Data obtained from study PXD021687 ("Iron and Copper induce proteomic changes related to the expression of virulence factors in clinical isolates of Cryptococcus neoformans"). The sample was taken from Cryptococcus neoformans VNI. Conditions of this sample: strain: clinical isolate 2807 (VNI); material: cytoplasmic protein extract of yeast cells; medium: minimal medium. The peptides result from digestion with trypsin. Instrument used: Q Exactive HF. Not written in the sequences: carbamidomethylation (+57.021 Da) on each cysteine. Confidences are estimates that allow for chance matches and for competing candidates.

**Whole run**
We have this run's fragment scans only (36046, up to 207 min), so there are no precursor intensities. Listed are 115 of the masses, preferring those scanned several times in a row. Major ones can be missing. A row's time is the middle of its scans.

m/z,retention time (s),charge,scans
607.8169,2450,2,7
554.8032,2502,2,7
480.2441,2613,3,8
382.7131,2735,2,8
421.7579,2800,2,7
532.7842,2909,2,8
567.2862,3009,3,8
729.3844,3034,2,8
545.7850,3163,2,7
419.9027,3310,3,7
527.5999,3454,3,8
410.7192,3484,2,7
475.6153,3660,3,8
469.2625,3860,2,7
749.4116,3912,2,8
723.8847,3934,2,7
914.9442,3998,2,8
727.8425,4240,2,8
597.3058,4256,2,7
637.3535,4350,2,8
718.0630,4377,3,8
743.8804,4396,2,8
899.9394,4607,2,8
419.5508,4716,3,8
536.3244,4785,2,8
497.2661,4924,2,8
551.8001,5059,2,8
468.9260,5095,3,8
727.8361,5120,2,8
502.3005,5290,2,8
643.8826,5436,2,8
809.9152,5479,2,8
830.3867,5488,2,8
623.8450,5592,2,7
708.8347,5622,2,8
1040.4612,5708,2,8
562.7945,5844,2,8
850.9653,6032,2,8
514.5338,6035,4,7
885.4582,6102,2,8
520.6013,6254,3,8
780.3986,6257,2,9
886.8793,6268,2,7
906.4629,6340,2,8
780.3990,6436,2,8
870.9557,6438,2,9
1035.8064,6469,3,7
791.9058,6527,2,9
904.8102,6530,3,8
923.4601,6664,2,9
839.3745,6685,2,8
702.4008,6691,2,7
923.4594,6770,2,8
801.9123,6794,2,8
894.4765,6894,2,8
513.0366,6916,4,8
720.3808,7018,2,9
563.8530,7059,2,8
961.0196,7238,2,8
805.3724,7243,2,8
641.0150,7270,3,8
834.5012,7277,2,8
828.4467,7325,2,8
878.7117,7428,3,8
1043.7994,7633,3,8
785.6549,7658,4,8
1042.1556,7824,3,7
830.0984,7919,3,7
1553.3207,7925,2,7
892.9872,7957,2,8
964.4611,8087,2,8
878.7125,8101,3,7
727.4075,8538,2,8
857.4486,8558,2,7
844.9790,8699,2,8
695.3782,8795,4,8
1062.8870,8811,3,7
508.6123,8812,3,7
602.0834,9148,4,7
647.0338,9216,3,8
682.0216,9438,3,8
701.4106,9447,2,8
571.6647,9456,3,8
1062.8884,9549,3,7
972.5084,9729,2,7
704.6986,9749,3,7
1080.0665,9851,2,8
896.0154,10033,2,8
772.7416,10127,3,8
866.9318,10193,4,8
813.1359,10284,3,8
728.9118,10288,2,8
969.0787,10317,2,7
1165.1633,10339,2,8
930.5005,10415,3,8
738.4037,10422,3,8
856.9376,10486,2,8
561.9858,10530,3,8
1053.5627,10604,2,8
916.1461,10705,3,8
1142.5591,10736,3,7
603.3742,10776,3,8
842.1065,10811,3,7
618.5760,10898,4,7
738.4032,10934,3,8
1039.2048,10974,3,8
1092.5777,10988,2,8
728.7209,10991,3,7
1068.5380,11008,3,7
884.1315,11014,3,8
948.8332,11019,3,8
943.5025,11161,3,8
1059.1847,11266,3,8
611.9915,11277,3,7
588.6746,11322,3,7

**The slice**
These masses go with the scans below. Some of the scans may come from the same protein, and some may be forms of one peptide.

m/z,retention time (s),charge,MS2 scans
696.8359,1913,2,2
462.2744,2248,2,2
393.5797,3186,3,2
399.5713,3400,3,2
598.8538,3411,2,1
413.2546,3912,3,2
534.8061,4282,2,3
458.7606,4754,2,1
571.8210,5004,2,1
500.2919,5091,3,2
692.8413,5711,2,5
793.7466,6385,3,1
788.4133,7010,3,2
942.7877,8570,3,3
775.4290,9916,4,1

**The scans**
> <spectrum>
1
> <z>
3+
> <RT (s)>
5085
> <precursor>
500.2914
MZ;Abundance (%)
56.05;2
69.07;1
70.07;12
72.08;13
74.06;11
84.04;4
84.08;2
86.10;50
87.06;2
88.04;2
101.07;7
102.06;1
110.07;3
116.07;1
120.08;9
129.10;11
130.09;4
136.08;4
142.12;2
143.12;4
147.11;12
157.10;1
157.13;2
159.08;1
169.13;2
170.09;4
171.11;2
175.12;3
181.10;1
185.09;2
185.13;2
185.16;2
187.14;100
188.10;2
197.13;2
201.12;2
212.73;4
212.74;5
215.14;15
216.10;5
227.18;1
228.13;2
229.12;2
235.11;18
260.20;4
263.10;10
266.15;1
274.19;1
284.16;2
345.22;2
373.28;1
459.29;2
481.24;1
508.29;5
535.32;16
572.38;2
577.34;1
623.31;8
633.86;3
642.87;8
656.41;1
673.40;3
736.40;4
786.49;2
Peak identities:
y1 +K: 147.11
y1(2+): 74.06
y2 +I: 260.20
y3 +L: 373.28
y3(2+): 187.14
y5 +HY: 673.40
y6 +I: 786.49
y9(2+) +PSV: 535.32
y12(2+) +GGT: 642.87
b2 +TI: 215.14
y1-H2O: 129.10
y1-NH3: 130.09
y12-H2O(2+): 633.86
b2-H2O: 197.13
internal-IG-CO: 143.12
internal-PS-CO: 157.10
internal-GT: 159.08
internal-IG: 171.11
internal-PS: 185.09
internal-GGT: 216.10
internal-LI: 227.18
internal-IGG: 228.13
internal-PSV-H2O: 266.15
internal-PSV: 284.16
imm. P: 70.07
imm. V: 72.08
imm. K-NH3: 84.08
imm. L/I: 86.10
imm. H: 110.07
imm. Y: 136.08
Matches:
  TIGGTPSVIHYLIK [secure, 99%]
From: dihydroxy-acid dehydratase (CNAG_05497, J9VWV5)

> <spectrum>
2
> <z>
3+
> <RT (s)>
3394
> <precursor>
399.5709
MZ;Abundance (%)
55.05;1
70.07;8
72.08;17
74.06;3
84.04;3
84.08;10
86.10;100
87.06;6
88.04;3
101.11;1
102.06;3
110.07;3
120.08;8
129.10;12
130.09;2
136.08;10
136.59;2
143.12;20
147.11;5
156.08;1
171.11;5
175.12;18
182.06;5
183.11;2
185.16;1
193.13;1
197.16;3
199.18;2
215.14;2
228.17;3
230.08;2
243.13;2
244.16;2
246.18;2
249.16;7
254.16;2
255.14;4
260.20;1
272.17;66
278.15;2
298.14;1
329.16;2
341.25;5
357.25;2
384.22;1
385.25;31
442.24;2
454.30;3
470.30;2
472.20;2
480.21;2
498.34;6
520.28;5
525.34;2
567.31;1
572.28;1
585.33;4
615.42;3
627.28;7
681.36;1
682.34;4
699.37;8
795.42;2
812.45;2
Peak identities:
y1 +R: 175.12
y2 +P: 272.17
y2(2+): 136.59
y3 +L: 385.25
y3(2+): 193.13
y4 +L: 498.34
b2 +KV: 228.17
b3 +L: 341.25
b4 +E: 470.30
b5 +D: 585.33
b6 +N: 699.37
b7 +L: 812.45
y2-H2O: 254.16
y2-NH3: 255.14
b5-H2O: 567.31
b6-H2O: 681.36
b6-NH3: 682.34
b7-NH3: 795.42
a1: 101.11
internal-LE-CO: 215.14
internal-DN: 230.08
internal-LE: 243.13
internal-LEDN: 472.20
imm. P: 70.07
imm. V: 72.08
imm. E-H2O: 84.04
imm. K-NH3: 84.08
imm. L/I: 86.10
imm. N: 87.06
imm. D: 88.04
imm. E: 102.06
Matches:
  KVLEDNLLPR [secure, 99%]
From: dihydroxy-acid dehydratase (CNAG_05497, J9VWV5)

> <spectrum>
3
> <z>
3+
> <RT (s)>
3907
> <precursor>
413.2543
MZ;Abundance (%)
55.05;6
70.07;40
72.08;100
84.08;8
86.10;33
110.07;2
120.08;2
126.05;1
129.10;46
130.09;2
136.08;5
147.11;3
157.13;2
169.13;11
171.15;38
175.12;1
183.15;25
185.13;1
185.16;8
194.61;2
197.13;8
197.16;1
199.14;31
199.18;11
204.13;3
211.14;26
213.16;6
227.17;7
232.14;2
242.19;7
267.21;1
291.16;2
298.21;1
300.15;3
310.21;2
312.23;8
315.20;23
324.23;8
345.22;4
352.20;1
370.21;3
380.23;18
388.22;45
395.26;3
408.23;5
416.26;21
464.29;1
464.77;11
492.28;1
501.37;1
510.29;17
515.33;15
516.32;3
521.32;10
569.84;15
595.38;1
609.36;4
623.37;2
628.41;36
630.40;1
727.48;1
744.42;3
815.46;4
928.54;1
Peak identities:
y1 +K: 147.11
y2 +G: 204.13
y3 +S: 291.16
y4 +P: 388.22
y4(2+): 194.61
y6(2+) +LK: 315.20
y7 +D: 744.42
y8 +A: 815.46
y8(2+): 408.23
y9 +L: 928.54
y9(2+): 464.77
y10(2+) +L: 521.32
y11(2+) +P: 569.84
y11(3+): 380.23
b2 +VP: 197.13
b3 +L: 310.21
b6 +LAD: 609.36
y1-H2O: 129.10
y1-NH3: 130.09
y4-H2O: 370.21
a2: 169.13
internal-LA-CO: 157.13
internal-PL-CO: 183.15
internal-LA: 185.13
internal-LL-CO: 199.18
internal-PL: 211.14
internal-LL: 227.17
internal-LK: 242.19
internal-LLA: 298.21
internal-LAD: 300.15
internal-PLL: 324.23
internal-PLLA: 395.26
internal-PLLAD: 510.29
internal-PLLADL: 623.37
imm. P: 70.07
imm. V: 72.08
imm. K-NH3: 84.08
imm. L/I: 86.10
Matches:
  VPLLADLKPSGK [secure, 99%]
From: dihydroxy-acid dehydratase (CNAG_05497, J9VWV5)

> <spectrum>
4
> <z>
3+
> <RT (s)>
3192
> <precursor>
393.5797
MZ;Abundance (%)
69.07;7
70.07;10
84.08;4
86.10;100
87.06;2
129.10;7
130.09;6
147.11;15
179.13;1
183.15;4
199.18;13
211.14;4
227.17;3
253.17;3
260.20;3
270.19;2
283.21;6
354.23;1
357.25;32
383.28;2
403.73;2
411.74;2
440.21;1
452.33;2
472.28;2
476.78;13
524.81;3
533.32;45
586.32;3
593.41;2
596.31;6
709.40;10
Peak identities:
y1 +K: 147.11
y2 +L: 260.20
y3 +P: 357.25
y3(2+): 179.13
y4 +D: 472.28
y5 +N: 586.32
y8(2+) +RPI: 476.78
y9(2+) +L: 533.32
b2 +IL: 227.17
b3 +R: 383.28
b5 +PI: 593.41
b6(2+) +N: 354.23
b7(2+) +D: 411.74
y1-H2O: 129.10
y1-NH3: 130.09
y9-NH3(2+): 524.81
a2: 199.18
internal-PI-CO: 183.15
internal-PI: 211.14
internal-LR: 270.19
internal-PIND: 440.21
imm. P: 70.07
imm. K-NH3: 84.08
imm. L/I: 86.10
imm. N: 87.06
Matches:
  ILRPINDPLK [secure, 99%]
From: dihydroxy-acid dehydratase (CNAG_05497, J9VWV5)

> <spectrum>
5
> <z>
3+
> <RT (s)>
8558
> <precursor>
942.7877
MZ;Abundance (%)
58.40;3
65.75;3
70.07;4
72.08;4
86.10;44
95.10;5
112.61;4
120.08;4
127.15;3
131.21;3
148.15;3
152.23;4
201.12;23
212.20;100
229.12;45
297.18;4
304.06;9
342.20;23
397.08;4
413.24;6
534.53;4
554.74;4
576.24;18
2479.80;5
Peak identities:
y5: 576.24
b2 +DL: 229.12
b3 +I: 342.20
b4 +A: 413.24
a2: 201.12
imm. P: 70.07
imm. V: 72.08
imm. L/I: 86.10
Matches:
  DLIADSVETAAGGHWLDGMVVLPGCDK [uncertain, 60%]
  something unlisted [uncertain, 40%]
From: dihydroxy-acid dehydratase (CNAG_05497, J9VWV5), if the peptide is right

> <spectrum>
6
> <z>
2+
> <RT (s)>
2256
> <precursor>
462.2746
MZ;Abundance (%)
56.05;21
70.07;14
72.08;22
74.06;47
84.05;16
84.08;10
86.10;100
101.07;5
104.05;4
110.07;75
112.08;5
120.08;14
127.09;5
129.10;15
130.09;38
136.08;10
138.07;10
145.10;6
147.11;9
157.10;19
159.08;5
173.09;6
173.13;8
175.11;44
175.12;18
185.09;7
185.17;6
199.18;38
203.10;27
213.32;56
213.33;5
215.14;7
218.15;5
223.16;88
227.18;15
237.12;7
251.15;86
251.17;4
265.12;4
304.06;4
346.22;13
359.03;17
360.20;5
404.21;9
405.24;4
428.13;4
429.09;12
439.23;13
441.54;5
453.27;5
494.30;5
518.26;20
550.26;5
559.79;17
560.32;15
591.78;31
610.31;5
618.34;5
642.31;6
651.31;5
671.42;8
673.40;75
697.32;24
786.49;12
Peak identities:
y1 +R: 175.12
y3 +GQ: 360.20
y5 +SL: 560.32
y6 +L: 673.40
y7 +I: 786.49
b2 +HI: 251.15
b3-H2O: 346.22
a2: 223.16
parent-H2O(2+): 453.27
internal-IL-CO: 199.18
internal-IL: 227.18
imm. Q-NH3: 84.05
imm. L/I: 86.10
imm. Q: 101.07
imm. H: 110.07
Matches:
  HILSLGQR [secure, 99%]
From: dihydroxy-acid dehydratase (CNAG_05497, J9VWV5)

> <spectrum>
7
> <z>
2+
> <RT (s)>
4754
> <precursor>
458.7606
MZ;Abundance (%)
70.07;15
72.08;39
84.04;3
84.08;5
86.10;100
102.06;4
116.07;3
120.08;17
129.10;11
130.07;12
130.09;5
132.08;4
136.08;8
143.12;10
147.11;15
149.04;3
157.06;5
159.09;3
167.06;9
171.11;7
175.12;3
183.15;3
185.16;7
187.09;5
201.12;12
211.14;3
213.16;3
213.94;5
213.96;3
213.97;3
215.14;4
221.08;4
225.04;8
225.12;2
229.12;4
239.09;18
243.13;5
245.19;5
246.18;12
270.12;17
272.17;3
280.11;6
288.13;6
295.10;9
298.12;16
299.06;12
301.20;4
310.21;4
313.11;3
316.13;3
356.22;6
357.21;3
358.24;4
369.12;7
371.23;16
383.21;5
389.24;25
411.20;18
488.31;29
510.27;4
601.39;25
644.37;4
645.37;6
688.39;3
Peak identities: -
Matches: no reliable match

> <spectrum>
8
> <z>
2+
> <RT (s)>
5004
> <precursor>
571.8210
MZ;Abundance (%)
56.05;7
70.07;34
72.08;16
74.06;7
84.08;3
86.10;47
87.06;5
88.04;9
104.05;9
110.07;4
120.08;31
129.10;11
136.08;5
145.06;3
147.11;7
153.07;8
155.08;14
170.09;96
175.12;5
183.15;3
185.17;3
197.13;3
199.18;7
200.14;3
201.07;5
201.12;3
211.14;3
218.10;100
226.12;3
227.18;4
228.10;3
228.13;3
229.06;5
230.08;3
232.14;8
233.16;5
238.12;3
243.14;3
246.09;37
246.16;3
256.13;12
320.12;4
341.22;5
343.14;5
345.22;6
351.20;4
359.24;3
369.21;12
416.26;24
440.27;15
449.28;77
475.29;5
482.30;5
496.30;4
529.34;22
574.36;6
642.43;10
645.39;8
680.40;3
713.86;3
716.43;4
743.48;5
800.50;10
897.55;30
Peak identities:
y1 +R: 175.12
y2 +G: 232.14
y3 +L: 345.22
y4 +A: 416.26
y5 +I: 529.34
y6 +L: 642.43
y7 +T: 743.48
y8 +G: 800.50
y9 +P: 897.55
y9(2+): 449.28
b2 +NM: 246.09
b3 +P: 343.14
y9-H2O(2+): 440.27
b2-NH3: 229.06
a1: 87.06
a2: 218.10
internal-PG: 155.08
internal-LI-CO: 199.18
internal-LI: 227.18
internal-PGT-H2O: 238.12
internal-PGT: 256.13
internal-PGTL: 369.21
internal-PGTLI: 482.30
imm. P: 70.07
imm. T: 74.06
imm. L/I: 86.10
imm. M: 104.05
Matches:
  NMPGTLIALGR [secure, 99%]
From: dihydroxy-acid dehydratase (CNAG_05497, J9VWV5)

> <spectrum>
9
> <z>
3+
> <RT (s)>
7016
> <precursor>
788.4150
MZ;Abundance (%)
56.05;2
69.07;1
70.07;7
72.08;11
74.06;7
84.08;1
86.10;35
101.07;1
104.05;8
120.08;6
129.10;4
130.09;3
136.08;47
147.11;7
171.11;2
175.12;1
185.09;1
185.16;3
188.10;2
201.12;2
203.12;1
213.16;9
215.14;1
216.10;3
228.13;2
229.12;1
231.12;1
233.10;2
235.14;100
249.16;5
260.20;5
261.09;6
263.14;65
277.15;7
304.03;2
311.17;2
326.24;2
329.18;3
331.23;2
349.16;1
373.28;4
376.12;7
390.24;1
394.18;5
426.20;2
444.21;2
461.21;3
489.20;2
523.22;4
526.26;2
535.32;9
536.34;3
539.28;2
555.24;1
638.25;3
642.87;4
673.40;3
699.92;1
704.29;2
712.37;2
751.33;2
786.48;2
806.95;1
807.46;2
Compared with scan 1, the neutral mass is about 864.37 Da heavier. The peaks in common include scan 1's y1, y1(2+), y2, y3, y5, y6, y9(2+) and y12(2+).
Peak identities:
y1 +K: 147.11
y1(2+): 74.06
y2 +I: 260.20
y3 +L: 373.28
y4 +Y: 536.34
y5 +H: 673.40
y6 +I: 786.48
y9(2+) +PSV: 535.32
y12(2+) +GGT: 642.87
y15(2+) +NTI: 806.95
b2 +YV: 263.14
b3 +M: 394.18
b4 +E: 523.22
b5 +D: 638.25
b6 +I: 751.33
y1-H2O: 129.10
y1-NH3: 130.09
a2: 235.14
internal-IG: 171.11
internal-PS: 185.09
internal-VI-CO: 185.16
internal-NT-CO: 188.10
internal-DI-CO: 201.12
internal-VM-CO: 203.12
internal-VI: 213.16
internal-TI: 215.14
internal-NT: 216.10
internal-IN: 228.13
internal-DI: 229.12
internal-VM: 231.12
internal-ME-CO: 233.10
internal-YL-CO: 249.16
internal-ME: 261.09
internal-YL: 277.15
internal-INT-H2O: 311.17
internal-INT: 329.18
internal-MED: 376.12
internal-YLI: 390.24
internal-DINT: 444.21
internal-MEDI: 489.20
imm. P: 70.07
imm. V: 72.08
imm. K-NH3: 84.08
imm. L/I: 86.10
imm. M: 104.05
imm. Y: 136.08
y15(2+)+i: 807.46
Matches:
  YVMEDINTIGGTPSVIHYLIK [secure, 99%]
From: dihydroxy-acid dehydratase (CNAG_05497, J9VWV5)

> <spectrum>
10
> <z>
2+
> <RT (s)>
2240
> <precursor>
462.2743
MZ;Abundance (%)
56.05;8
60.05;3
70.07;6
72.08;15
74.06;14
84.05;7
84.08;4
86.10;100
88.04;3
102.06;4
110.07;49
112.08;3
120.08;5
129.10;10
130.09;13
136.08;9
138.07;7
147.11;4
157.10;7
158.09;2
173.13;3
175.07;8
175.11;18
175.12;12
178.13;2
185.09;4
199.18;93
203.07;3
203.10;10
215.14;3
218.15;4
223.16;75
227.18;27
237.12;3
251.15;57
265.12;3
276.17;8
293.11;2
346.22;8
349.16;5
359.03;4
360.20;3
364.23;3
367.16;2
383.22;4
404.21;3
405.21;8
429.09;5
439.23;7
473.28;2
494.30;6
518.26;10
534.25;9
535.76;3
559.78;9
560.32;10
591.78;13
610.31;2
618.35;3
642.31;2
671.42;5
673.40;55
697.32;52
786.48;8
The same precursor as scan 6 and at about the same time. Recurring here: that scan's b2, y1, y3, y5, y6 and y7.
Peak identities:
y1 +R: 175.12
y3 +GQ: 360.20
y4 +L: 473.28
y5 +S: 560.32
y6 +L: 673.40
y7 +I: 786.48
b2 +HI: 251.15
b3 +L: 364.23
y1-NH3: 158.09
b3-H2O: 346.22
a2: 223.16
internal-IL-CO: 199.18
internal-IL: 227.18
imm. S: 60.05
imm. Q-NH3: 84.05
imm. L/I: 86.10
imm. H: 110.07
Matches:
  HILSLGQR [secure, 99%]
From: dihydroxy-acid dehydratase (CNAG_05497, J9VWV5)

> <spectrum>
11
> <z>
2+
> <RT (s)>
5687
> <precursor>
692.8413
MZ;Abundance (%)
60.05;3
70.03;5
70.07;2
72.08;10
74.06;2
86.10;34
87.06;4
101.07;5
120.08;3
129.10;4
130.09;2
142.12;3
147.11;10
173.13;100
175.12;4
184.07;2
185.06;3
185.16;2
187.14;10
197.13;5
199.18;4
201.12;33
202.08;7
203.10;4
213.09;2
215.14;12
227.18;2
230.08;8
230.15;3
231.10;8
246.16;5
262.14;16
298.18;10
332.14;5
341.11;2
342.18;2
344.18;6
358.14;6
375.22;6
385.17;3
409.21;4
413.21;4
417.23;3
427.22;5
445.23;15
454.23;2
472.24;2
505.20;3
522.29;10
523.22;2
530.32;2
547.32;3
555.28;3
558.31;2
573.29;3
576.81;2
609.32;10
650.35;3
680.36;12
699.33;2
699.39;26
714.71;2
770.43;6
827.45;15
Peak identities: -
Matches: none found

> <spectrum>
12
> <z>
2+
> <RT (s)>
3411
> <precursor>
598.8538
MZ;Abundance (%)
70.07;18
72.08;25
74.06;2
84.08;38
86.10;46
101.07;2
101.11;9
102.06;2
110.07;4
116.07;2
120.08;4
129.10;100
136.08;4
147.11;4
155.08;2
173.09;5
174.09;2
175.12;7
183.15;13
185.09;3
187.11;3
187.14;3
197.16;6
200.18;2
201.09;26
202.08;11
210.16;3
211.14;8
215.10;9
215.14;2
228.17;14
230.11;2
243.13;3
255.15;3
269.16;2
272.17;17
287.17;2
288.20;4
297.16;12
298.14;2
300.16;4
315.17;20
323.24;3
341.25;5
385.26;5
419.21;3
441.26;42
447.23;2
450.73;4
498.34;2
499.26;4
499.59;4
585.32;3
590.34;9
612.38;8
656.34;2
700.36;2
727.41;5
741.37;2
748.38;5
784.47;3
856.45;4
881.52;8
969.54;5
Same neutral mass as scan 2, in a different charge state and at about the same time. Shared peaks include that scan's b2, b3, b5, y1, y2, y3 and y4.
Peak identities:
y1 +R: 175.12
y2 +P: 272.17
y3 +L: 385.26
y4 +L: 498.34
y5 +N: 612.38
y6 +D: 727.41
y7 +E: 856.45
y8 +L: 969.54
b2 +KV: 228.17
b3 +L: 341.25
b5 +ED: 585.32
y2-NH3: 255.15
b2-H2O: 210.16
b2-NH3: 211.14
b3-H2O: 323.24
a1: 101.11
a2: 200.18
parent-NH3(2+): 590.34
imm. P: 70.07
imm. V: 72.08
imm. K-NH3: 84.08
imm. L/I: 86.10
imm. E: 102.06
Matches:
  KVLEDNLLPR [secure, 99%]
From: dihydroxy-acid dehydratase (CNAG_05497, J9VWV5)

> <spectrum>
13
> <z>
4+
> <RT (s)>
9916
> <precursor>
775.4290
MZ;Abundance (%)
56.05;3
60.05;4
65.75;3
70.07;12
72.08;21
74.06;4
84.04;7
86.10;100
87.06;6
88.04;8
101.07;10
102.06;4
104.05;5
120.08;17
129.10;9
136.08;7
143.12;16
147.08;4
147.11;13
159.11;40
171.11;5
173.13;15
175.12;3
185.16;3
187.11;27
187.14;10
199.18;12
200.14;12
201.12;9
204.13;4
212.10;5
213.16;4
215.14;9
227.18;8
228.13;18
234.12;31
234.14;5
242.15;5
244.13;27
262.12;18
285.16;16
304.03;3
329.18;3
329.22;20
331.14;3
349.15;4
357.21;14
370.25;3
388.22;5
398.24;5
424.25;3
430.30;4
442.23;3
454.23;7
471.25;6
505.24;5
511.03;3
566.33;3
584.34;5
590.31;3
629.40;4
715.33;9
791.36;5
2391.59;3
Against scan 3, the neutral mass is about 1860.95 Da heavier. Shared peaks include scan 3's y1, y2 and y4.
Peak identities:
y1 +K: 147.11
y1(2+): 74.06
y2 +G: 204.13
y4 +PS: 388.22
y6 +LK: 629.40
b2 +SV: 187.11
b3 +G: 244.13
b4 +I: 357.21
b5 +N: 471.25
b6 +L: 584.34
y1-H2O: 129.10
b5-NH3: 454.23
b6-H2O: 566.33
a1: 60.05
a2: 159.11
a4: 329.22
internal-GI-CO: 143.12
internal-GI: 171.11
internal-TV-CO: 173.13
internal-LT-CO: 187.14
internal-LL-CO: 199.18
internal-IN-CO: 200.14
internal-TV: 201.12
internal-LT: 215.14
internal-LL: 227.18
internal-IN: 228.13
internal-GIN: 285.16
internal-NLT: 329.18
internal-GINL: 398.24
imm. P: 70.07
imm. V: 72.08
imm. Q-NH3: 84.04
imm. L/I: 86.10
imm. N: 87.06
imm. D: 88.04
imm. Q: 101.07
imm. F: 120.08
Matches:
  SVGINLTIDDFQTVSDRVPLLADLKPSGK [probable, 90%]
From: dihydroxy-acid dehydratase (CNAG_05497, J9VWV5)

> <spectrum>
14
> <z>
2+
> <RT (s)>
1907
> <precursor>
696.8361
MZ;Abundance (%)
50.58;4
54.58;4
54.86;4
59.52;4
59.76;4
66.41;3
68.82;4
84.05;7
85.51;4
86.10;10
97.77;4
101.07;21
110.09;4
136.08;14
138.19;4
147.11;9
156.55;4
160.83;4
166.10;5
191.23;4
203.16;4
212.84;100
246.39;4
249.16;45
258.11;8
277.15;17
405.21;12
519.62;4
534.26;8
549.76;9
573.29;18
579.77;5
Peak identities:
y1 +K: 147.11
y5: 573.29
b2 +YL: 277.15
b3 +Q: 405.21
b4 +E: 534.26
y10-H2O(2+): 549.76
a2: 249.16
internal-QE: 258.11
imm. E-H2O: 84.05
imm. L/I: 86.10
imm. Q: 101.07
imm. Y: 136.08
Matches:
  YLQEGQTPEAEK [probable, 90%]
From: dihydroxy-acid dehydratase (CNAG_05497, J9VWV5)

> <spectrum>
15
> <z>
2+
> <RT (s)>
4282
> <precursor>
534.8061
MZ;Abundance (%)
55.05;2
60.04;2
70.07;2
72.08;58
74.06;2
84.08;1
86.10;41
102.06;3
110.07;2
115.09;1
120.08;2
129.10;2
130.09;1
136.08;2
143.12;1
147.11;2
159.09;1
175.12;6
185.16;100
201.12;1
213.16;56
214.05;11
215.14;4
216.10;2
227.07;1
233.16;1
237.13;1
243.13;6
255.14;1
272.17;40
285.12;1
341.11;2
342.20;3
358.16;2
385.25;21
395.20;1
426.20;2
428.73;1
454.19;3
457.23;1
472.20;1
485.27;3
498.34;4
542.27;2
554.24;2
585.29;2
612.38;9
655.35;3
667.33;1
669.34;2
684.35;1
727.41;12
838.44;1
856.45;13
Compared with scan 2, this peptide measures about 128.09 Da lighter. The peaks in common include scan 2's y1, y2, y3 and y4. Shifted by that mass: scan 2's b3 to 213.16 (b2 here), b4 to 342.20 (b3 here), b5 to 457.23 (b4 here), b7 to 684.35 (b6 here).
Peak identities:
y1 +R: 175.12
y2 +P: 272.17
y3 +L: 385.25
y4 +L: 498.34
y5 +N: 612.38
y6 +D: 727.41
y7 +E: 856.45
y7(2+): 428.73
y8(2+) +L: 485.27
b2 +VL: 213.16
b3 +E: 342.20
b4 +D: 457.23
b6 +NL: 684.35
y2-NH3: 255.14
y7-H2O: 838.44
b5-NH3: 554.24
b6-NH3: 667.33
a2: 185.16
internal-LE-CO: 215.14
internal-LE: 243.13
internal-LED: 358.16
internal-LEDN: 472.20
imm. P: 70.07
imm. V: 72.08
imm. L/I: 86.10
imm. E: 102.06
Matches:
  VLEDNLLPR [secure, 99%]
From: dihydroxy-acid dehydratase (CNAG_05497, J9VWV5)

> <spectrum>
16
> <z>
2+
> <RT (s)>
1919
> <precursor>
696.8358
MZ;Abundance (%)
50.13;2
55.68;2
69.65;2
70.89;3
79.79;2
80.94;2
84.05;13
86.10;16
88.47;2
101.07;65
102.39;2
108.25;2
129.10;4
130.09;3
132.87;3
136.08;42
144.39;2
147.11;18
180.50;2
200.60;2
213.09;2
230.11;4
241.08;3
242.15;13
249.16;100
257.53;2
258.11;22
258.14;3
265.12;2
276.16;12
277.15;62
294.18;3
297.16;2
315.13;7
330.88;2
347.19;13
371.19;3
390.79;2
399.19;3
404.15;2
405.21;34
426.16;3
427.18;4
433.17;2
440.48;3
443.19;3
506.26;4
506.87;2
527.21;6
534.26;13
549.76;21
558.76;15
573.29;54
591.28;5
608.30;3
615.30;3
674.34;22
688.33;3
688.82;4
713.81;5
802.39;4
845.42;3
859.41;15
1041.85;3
The same precursor as scan 14 and at about the same time. The peaks in common include that scan's b2, b3, b4, y1 and y5.
Peak identities:
y1 +K: 147.11
y2 +E: 276.16
y3 +A: 347.19
y5 +PE: 573.29
y6 +T: 674.34
y7 +Q: 802.39
y8 +G: 859.41
y10(2+) +QE: 558.76
y11(2+) +L: 615.30
b2 +YL: 277.15
b3 +Q: 405.21
b4 +E: 534.26
b5 +G: 591.28
y1-H2O: 129.10
y1-NH3: 130.09
y2-H2O: 258.14
y10-H2O(2+): 549.76
a2: 249.16
a4: 506.26
internal-QT: 230.11
internal-LQ: 242.15
internal-QE: 258.11
internal-QEG: 315.13
internal-LQE: 371.19
internal-TPEA: 399.19
internal-PEAE: 427.18
internal-QEGQ: 443.19
imm. E-H2O: 84.05
imm. L/I: 86.10
imm. Q: 101.07
imm. Y: 136.08
Matches:
  YLQEGQTPEAEK [secure, 99%]
From: dihydroxy-acid dehydratase (CNAG_05497, J9VWV5)

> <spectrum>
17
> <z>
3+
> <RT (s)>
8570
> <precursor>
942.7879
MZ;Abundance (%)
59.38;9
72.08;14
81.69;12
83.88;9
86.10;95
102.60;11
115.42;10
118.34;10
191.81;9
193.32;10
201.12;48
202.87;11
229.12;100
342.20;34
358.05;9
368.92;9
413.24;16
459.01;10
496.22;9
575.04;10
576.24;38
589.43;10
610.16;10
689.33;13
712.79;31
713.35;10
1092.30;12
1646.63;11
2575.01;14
Peak identities:
y5: 576.24
y6 +L: 689.33
b2 +DL: 229.12
b3 +I: 342.20
b4 +A: 413.24
a2: 201.12
imm. V: 72.08
imm. L/I: 86.10
Matches:
  DLIADSVETAAGGHWLDGMVVLPGCDK [uncertain, 60%]
  something unlisted [uncertain, 40%]
From: dihydroxy-acid dehydratase (CNAG_05497, J9VWV5), if the peptide is right

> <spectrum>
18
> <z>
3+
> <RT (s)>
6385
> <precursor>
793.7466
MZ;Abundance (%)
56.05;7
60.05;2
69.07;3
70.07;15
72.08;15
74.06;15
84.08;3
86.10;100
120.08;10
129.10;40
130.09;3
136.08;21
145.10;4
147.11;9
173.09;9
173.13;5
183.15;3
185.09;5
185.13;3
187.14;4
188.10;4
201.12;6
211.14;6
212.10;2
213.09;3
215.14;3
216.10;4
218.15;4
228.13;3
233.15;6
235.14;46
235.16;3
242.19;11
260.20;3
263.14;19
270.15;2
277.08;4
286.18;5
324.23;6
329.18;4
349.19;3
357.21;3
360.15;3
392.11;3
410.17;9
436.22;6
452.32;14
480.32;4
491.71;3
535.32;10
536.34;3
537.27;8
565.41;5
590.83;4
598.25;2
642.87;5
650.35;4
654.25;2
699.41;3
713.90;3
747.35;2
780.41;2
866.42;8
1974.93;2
Against scan 9, the neutral mass is about 15.99 Da heavier. The peaks in common include that scan's b2, y1, y1(2+), y2, y4, y9(2+) and y12(2+). Shifted by that mass: scan 9's b3 to 410.17, b5 to 654.25.
Peak identities:
y1 +K: 147.11
y1(2+): 74.06
y2 +I: 260.20
y3(2+) +L: 187.14
y4 +Y: 536.34
y9(2+): 535.32
y12(2+) +GGT: 642.87
y13(2+) +I: 699.41
b2 +YV: 263.14
b3 +M[Oxidation]: 410.17
b5 +ED: 654.25
y1-H2O: 129.10
y1-NH3: 130.09
a2: 235.14
internal-PS: 185.09
internal-NT-CO: 188.10
internal-TI: 215.14
internal-NT: 216.10
internal-IN: 228.13
internal-M[Oxidation]E: 277.08
internal-INT: 329.18
internal-M[Oxidation]ED: 392.11
imm. S: 60.05
imm. P: 70.07
imm. V: 72.08
imm. K-NH3: 84.08
imm. L/I: 86.10
imm. Y: 136.08
Matches:
  YVM[Oxidation]EDINTIGGTPSVIHYLIK [secure, 99%]
From: dihydroxy-acid dehydratase (CNAG_05497, J9VWV5)
Another precursor seems to contribute: IKPLLPSSSSSTLSISELTSMAK (3+, m/z 793.10): y2 218.15, b2 242.19, y3 349.19, y4 436.22, b4 452.32, y5 537.27, b5 565.41, y6 650.35, y8 866.42

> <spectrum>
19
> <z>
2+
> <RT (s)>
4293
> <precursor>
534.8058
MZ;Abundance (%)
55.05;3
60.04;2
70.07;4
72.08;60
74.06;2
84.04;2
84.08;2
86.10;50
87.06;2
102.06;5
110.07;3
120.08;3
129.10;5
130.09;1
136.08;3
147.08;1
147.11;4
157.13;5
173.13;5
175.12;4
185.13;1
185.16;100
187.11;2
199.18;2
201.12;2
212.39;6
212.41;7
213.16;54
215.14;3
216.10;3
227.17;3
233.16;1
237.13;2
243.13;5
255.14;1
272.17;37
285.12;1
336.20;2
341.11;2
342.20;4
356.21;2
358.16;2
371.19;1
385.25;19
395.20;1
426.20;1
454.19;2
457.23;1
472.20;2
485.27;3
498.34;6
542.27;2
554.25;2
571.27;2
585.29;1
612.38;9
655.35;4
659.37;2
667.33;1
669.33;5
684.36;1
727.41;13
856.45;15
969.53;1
Same precursor as scan 15 and at about the same time. Shared peaks include that scan's y1, y2, y3, y4, y5, y6, y7 and y8(2+).
Peak identities:
y1 +R: 175.12
y2 +P: 272.17
y3 +L: 385.25
y4 +L: 498.34
y5 +N: 612.38
y6 +D: 727.41
y7 +E: 856.45
y8 +L: 969.53
y8(2+): 485.27
b2 +VL: 213.16
b3 +E: 342.20
b4 +D: 457.23
b5 +N: 571.27
b6 +L: 684.36
y2-NH3: 255.14
b5-NH3: 554.25
b6-NH3: 667.33
a2: 185.16
internal-LL-CO: 199.18
internal-LE-CO: 215.14
internal-LL: 227.17
internal-LE: 243.13
internal-LED: 358.16
internal-LEDN: 472.20
imm. P: 70.07
imm. V: 72.08
imm. E-H2O: 84.04
imm. L/I: 86.10
imm. N: 87.06
imm. E: 102.06
Matches:
  VLEDNLLPR [secure, 99%]
From: dihydroxy-acid dehydratase (CNAG_05497, J9VWV5)

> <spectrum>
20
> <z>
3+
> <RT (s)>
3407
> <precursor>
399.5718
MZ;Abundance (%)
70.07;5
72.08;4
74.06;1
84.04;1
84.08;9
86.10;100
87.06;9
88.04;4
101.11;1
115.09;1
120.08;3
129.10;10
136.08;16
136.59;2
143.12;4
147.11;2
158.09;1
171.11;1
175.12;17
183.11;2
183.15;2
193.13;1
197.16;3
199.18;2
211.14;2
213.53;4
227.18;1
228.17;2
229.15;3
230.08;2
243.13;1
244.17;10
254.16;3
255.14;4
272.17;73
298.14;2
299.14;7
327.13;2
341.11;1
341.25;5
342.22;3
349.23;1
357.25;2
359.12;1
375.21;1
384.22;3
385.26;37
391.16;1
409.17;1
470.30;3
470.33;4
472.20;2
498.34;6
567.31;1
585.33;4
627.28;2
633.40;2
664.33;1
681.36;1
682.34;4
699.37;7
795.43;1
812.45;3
The same neutral mass as scan 12, at another charge and at about the same time. Shared peaks include scan 12's b2, b3, b5, y1, y2, y3 and y4.
Peak identities:
y1 +R: 175.12
y2 +P: 272.17
y2(2+): 136.59
y3 +L: 385.26
y3(2+): 193.13
y4 +L: 498.34
b2 +KV: 228.17
b3 +L: 341.25
b4 +E: 470.30
b5 +D: 585.33
b6 +N: 699.37
b7 +L: 812.45
y1-NH3: 158.09
y2-H2O: 254.16
y2-NH3: 255.14
b2-NH3: 211.14
b5-H2O: 567.31
b6-H2O: 681.36
b6-NH3: 682.34
b7-NH3: 795.43
a1: 101.11
internal-LL-CO: 199.18
internal-LL: 227.18
internal-DN: 230.08
internal-LE: 243.13
internal-EDN-H2O: 341.11
internal-EDN: 359.12
internal-LEDN: 472.20
imm. P: 70.07
imm. V: 72.08
imm. E-H2O: 84.04
imm. K-NH3: 84.08
imm. L/I: 86.10
imm. N: 87.06
imm. D: 88.04
Matches:
  KVLEDNLLPR [secure, 99%]
From: dihydroxy-acid dehydratase (CNAG_05497, J9VWV5)

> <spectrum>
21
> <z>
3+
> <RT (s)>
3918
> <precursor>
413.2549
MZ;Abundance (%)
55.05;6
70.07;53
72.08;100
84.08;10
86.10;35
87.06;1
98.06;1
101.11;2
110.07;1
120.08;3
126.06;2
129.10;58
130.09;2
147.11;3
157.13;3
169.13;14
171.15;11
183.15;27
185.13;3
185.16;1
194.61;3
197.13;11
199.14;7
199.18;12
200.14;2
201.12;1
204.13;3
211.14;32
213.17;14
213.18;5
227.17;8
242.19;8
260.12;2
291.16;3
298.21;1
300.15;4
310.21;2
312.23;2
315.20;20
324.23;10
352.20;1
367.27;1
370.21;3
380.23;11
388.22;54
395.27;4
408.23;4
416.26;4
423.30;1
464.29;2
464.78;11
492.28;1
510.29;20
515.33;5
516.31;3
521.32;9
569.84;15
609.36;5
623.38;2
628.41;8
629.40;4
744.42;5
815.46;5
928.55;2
Same precursor as scan 3 and at about the same time. Recurring here: that scan's y7, y8, y8(2+), y9, y9(2+), y10(2+), y11(2+) and y11(3+).
Peak identities:
y1 +K: 147.11
y2 +G: 204.13
y3 +S: 291.16
y4 +P: 388.22
y4(2+): 194.61
y5 +K: 516.31
y6 +L: 629.40
y6(2+): 315.20
y7 +D: 744.42
y8 +A: 815.46
y8(2+): 408.23
y9 +L: 928.55
y9(2+): 464.78
y10(2+) +L: 521.32
y11(2+) +P: 569.84
y11(3+): 380.23
b2 +VP: 197.13
b3 +L: 310.21
b4 +L: 423.30
b6 +AD: 609.36
y1-H2O: 129.10
y1-NH3: 130.09
y4-H2O: 370.21
a2: 169.13
internal-LA-CO: 157.13
internal-PL-CO: 183.15
internal-LA: 185.13
internal-LL-CO: 199.18
internal-PL: 211.14
internal-LL: 227.17
internal-LK: 242.19
internal-LLA: 298.21
internal-LAD: 300.15
internal-PLL: 324.23
internal-PLLA: 395.27
internal-PLLAD: 510.29
internal-PLLADL: 623.38
imm. P: 70.07
imm. V: 72.08
imm. K-NH3: 84.08
imm. L/I: 86.10
imm. K: 101.11
Matches:
  VPLLADLKPSGK [secure, 99%]
From: dihydroxy-acid dehydratase (CNAG_05497, J9VWV5)

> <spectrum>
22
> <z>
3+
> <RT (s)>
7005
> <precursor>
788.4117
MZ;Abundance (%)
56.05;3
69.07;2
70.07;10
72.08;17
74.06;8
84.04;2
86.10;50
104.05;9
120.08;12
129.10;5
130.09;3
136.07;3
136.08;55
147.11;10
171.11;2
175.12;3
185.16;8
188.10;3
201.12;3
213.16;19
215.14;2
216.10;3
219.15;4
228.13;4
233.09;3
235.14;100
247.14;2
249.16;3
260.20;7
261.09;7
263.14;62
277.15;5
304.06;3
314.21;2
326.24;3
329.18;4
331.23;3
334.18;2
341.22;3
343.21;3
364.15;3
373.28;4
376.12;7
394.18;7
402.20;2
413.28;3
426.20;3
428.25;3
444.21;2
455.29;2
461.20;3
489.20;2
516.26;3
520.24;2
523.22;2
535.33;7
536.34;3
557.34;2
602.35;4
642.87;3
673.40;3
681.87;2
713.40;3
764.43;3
Same precursor as scan 9 and at about the same time. Recurring here: that scan's y1, y1(2+), y2, y3, y4, y5, y9(2+) and y12(2+).
Peak identities:
y1 +K: 147.11
y1(2+): 74.06
y2 +I: 260.20
y3 +L: 373.28
y4 +Y: 536.34
y5 +H: 673.40
y9(2+): 535.33
y12(2+) +GGT: 642.87
b2 +YV: 263.14
b3 +M: 394.18
b4 +E: 523.22
y1-H2O: 129.10
y1-NH3: 130.09
a2: 235.14
internal-IG: 171.11
internal-VI-CO: 185.16
internal-NT-CO: 188.10
internal-VI: 213.16
internal-TI: 215.14
internal-NT: 216.10
internal-IN: 228.13
internal-ME-CO: 233.09
internal-YL-CO: 249.16
internal-ME: 261.09
internal-YL: 277.15
internal-INT: 329.18
internal-MED: 376.12
internal-DINT: 444.21
internal-MEDI: 489.20
imm. P: 70.07
imm. V: 72.08
imm. E-H2O: 84.04
imm. L/I: 86.10
imm. M: 104.05
imm. Y: 136.08
Matches:
  YVMEDINTIGGTPSVIHYLIK [probable, 90%]
From: dihydroxy-acid dehydratase (CNAG_05497, J9VWV5)

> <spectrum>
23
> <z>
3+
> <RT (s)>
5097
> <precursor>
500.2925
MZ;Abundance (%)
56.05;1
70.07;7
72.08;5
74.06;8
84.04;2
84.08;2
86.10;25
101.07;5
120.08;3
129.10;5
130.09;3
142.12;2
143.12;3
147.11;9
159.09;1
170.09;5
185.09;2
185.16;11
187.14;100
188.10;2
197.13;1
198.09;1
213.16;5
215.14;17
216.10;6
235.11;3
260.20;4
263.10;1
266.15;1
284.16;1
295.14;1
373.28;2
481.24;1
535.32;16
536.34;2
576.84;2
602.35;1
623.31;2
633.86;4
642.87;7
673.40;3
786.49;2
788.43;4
Same precursor as scan 1 and at about the same time. Recurring here: that scan's y1(2+), y2, y3, y3(2+), y5, y6, y9(2+) and y12(2+).
Peak identities:
y1 +K: 147.11
y1(2+): 74.06
y2 +I: 260.20
y3 +L: 373.28
y3(2+): 187.14
y4 +Y: 536.34
y5 +H: 673.40
y6 +I: 786.49
y9(2+) +PSV: 535.32
y12(2+) +GGT: 642.87
b2 +TI: 215.14
y1-H2O: 129.10
y1-NH3: 130.09
y10-H2O(2+): 576.84
y12-H2O(2+): 633.86
b2-H2O: 197.13
internal-PS: 185.09
internal-VI-CO: 185.16
internal-GGT-H2O: 198.09
internal-VI: 213.16
internal-GGT: 216.10
internal-PSV-H2O: 266.15
internal-PSV: 284.16
imm. P: 70.07
imm. V: 72.08
imm. K-NH3: 84.08
imm. L/I: 86.10
Matches:
  TIGGTPSVIHYLIK [secure, 99%]
From: dihydroxy-acid dehydratase (CNAG_05497, J9VWV5)

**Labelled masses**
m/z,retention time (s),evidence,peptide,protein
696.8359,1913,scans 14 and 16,YLQEGQTPEAEK,dihydroxy-acid dehydratase (J9VWV5)
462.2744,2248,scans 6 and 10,HILSLGQR,dihydroxy-acid dehydratase (J9VWV5)
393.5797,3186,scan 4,ILRPINDPLK,dihydroxy-acid dehydratase (J9VWV5)
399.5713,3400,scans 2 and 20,KVLEDNLLPR,dihydroxy-acid dehydratase (J9VWV5)
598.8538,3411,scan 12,KVLEDNLLPR,dihydroxy-acid dehydratase (J9VWV5)
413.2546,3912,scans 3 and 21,VPLLADLKPSGK,dihydroxy-acid dehydratase (J9VWV5)
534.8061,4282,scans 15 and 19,VLEDNLLPR,dihydroxy-acid dehydratase (J9VWV5)
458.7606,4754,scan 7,unassigned,-
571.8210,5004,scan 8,NMPGTLIALGR,dihydroxy-acid dehydratase (J9VWV5)
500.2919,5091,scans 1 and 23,TIGGTPSVIHYLIK,dihydroxy-acid dehydratase (J9VWV5)
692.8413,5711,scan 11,unassigned,-
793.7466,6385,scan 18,YVM[Oxidation]EDINTIGGTPSVIHYLIK,dihydroxy-acid dehydratase (J9VWV5)
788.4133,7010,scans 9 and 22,YVMEDINTIGGTPSVIHYLIK,dihydroxy-acid dehydratase (J9VWV5)
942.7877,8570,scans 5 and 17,DLIADSVETAAGGHWLDGMVVLPGCDK (uncertain),"dihydroxy-acid dehydratase (J9VWV5), if the peptide is right"
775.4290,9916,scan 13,SVGINLTIDDFQTVSDRVPLLADLKPSGK,dihydroxy-acid dehydratase (J9VWV5)

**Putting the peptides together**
- Scans 1, 2, 3, 4, 6, 8, 9, 10, 12, 13, 14, 15, 16, 18, 19, 20, 21, 22 and 23: 10 peptides of dihydroxy-acid dehydratase (CNAG_05497, J9VWV5). These scans cover residues 83-90, 156-166, 201-212, 274-283, 317-366 and 402-411 of its 596 residues. Scans 5 and 17 may belong here too.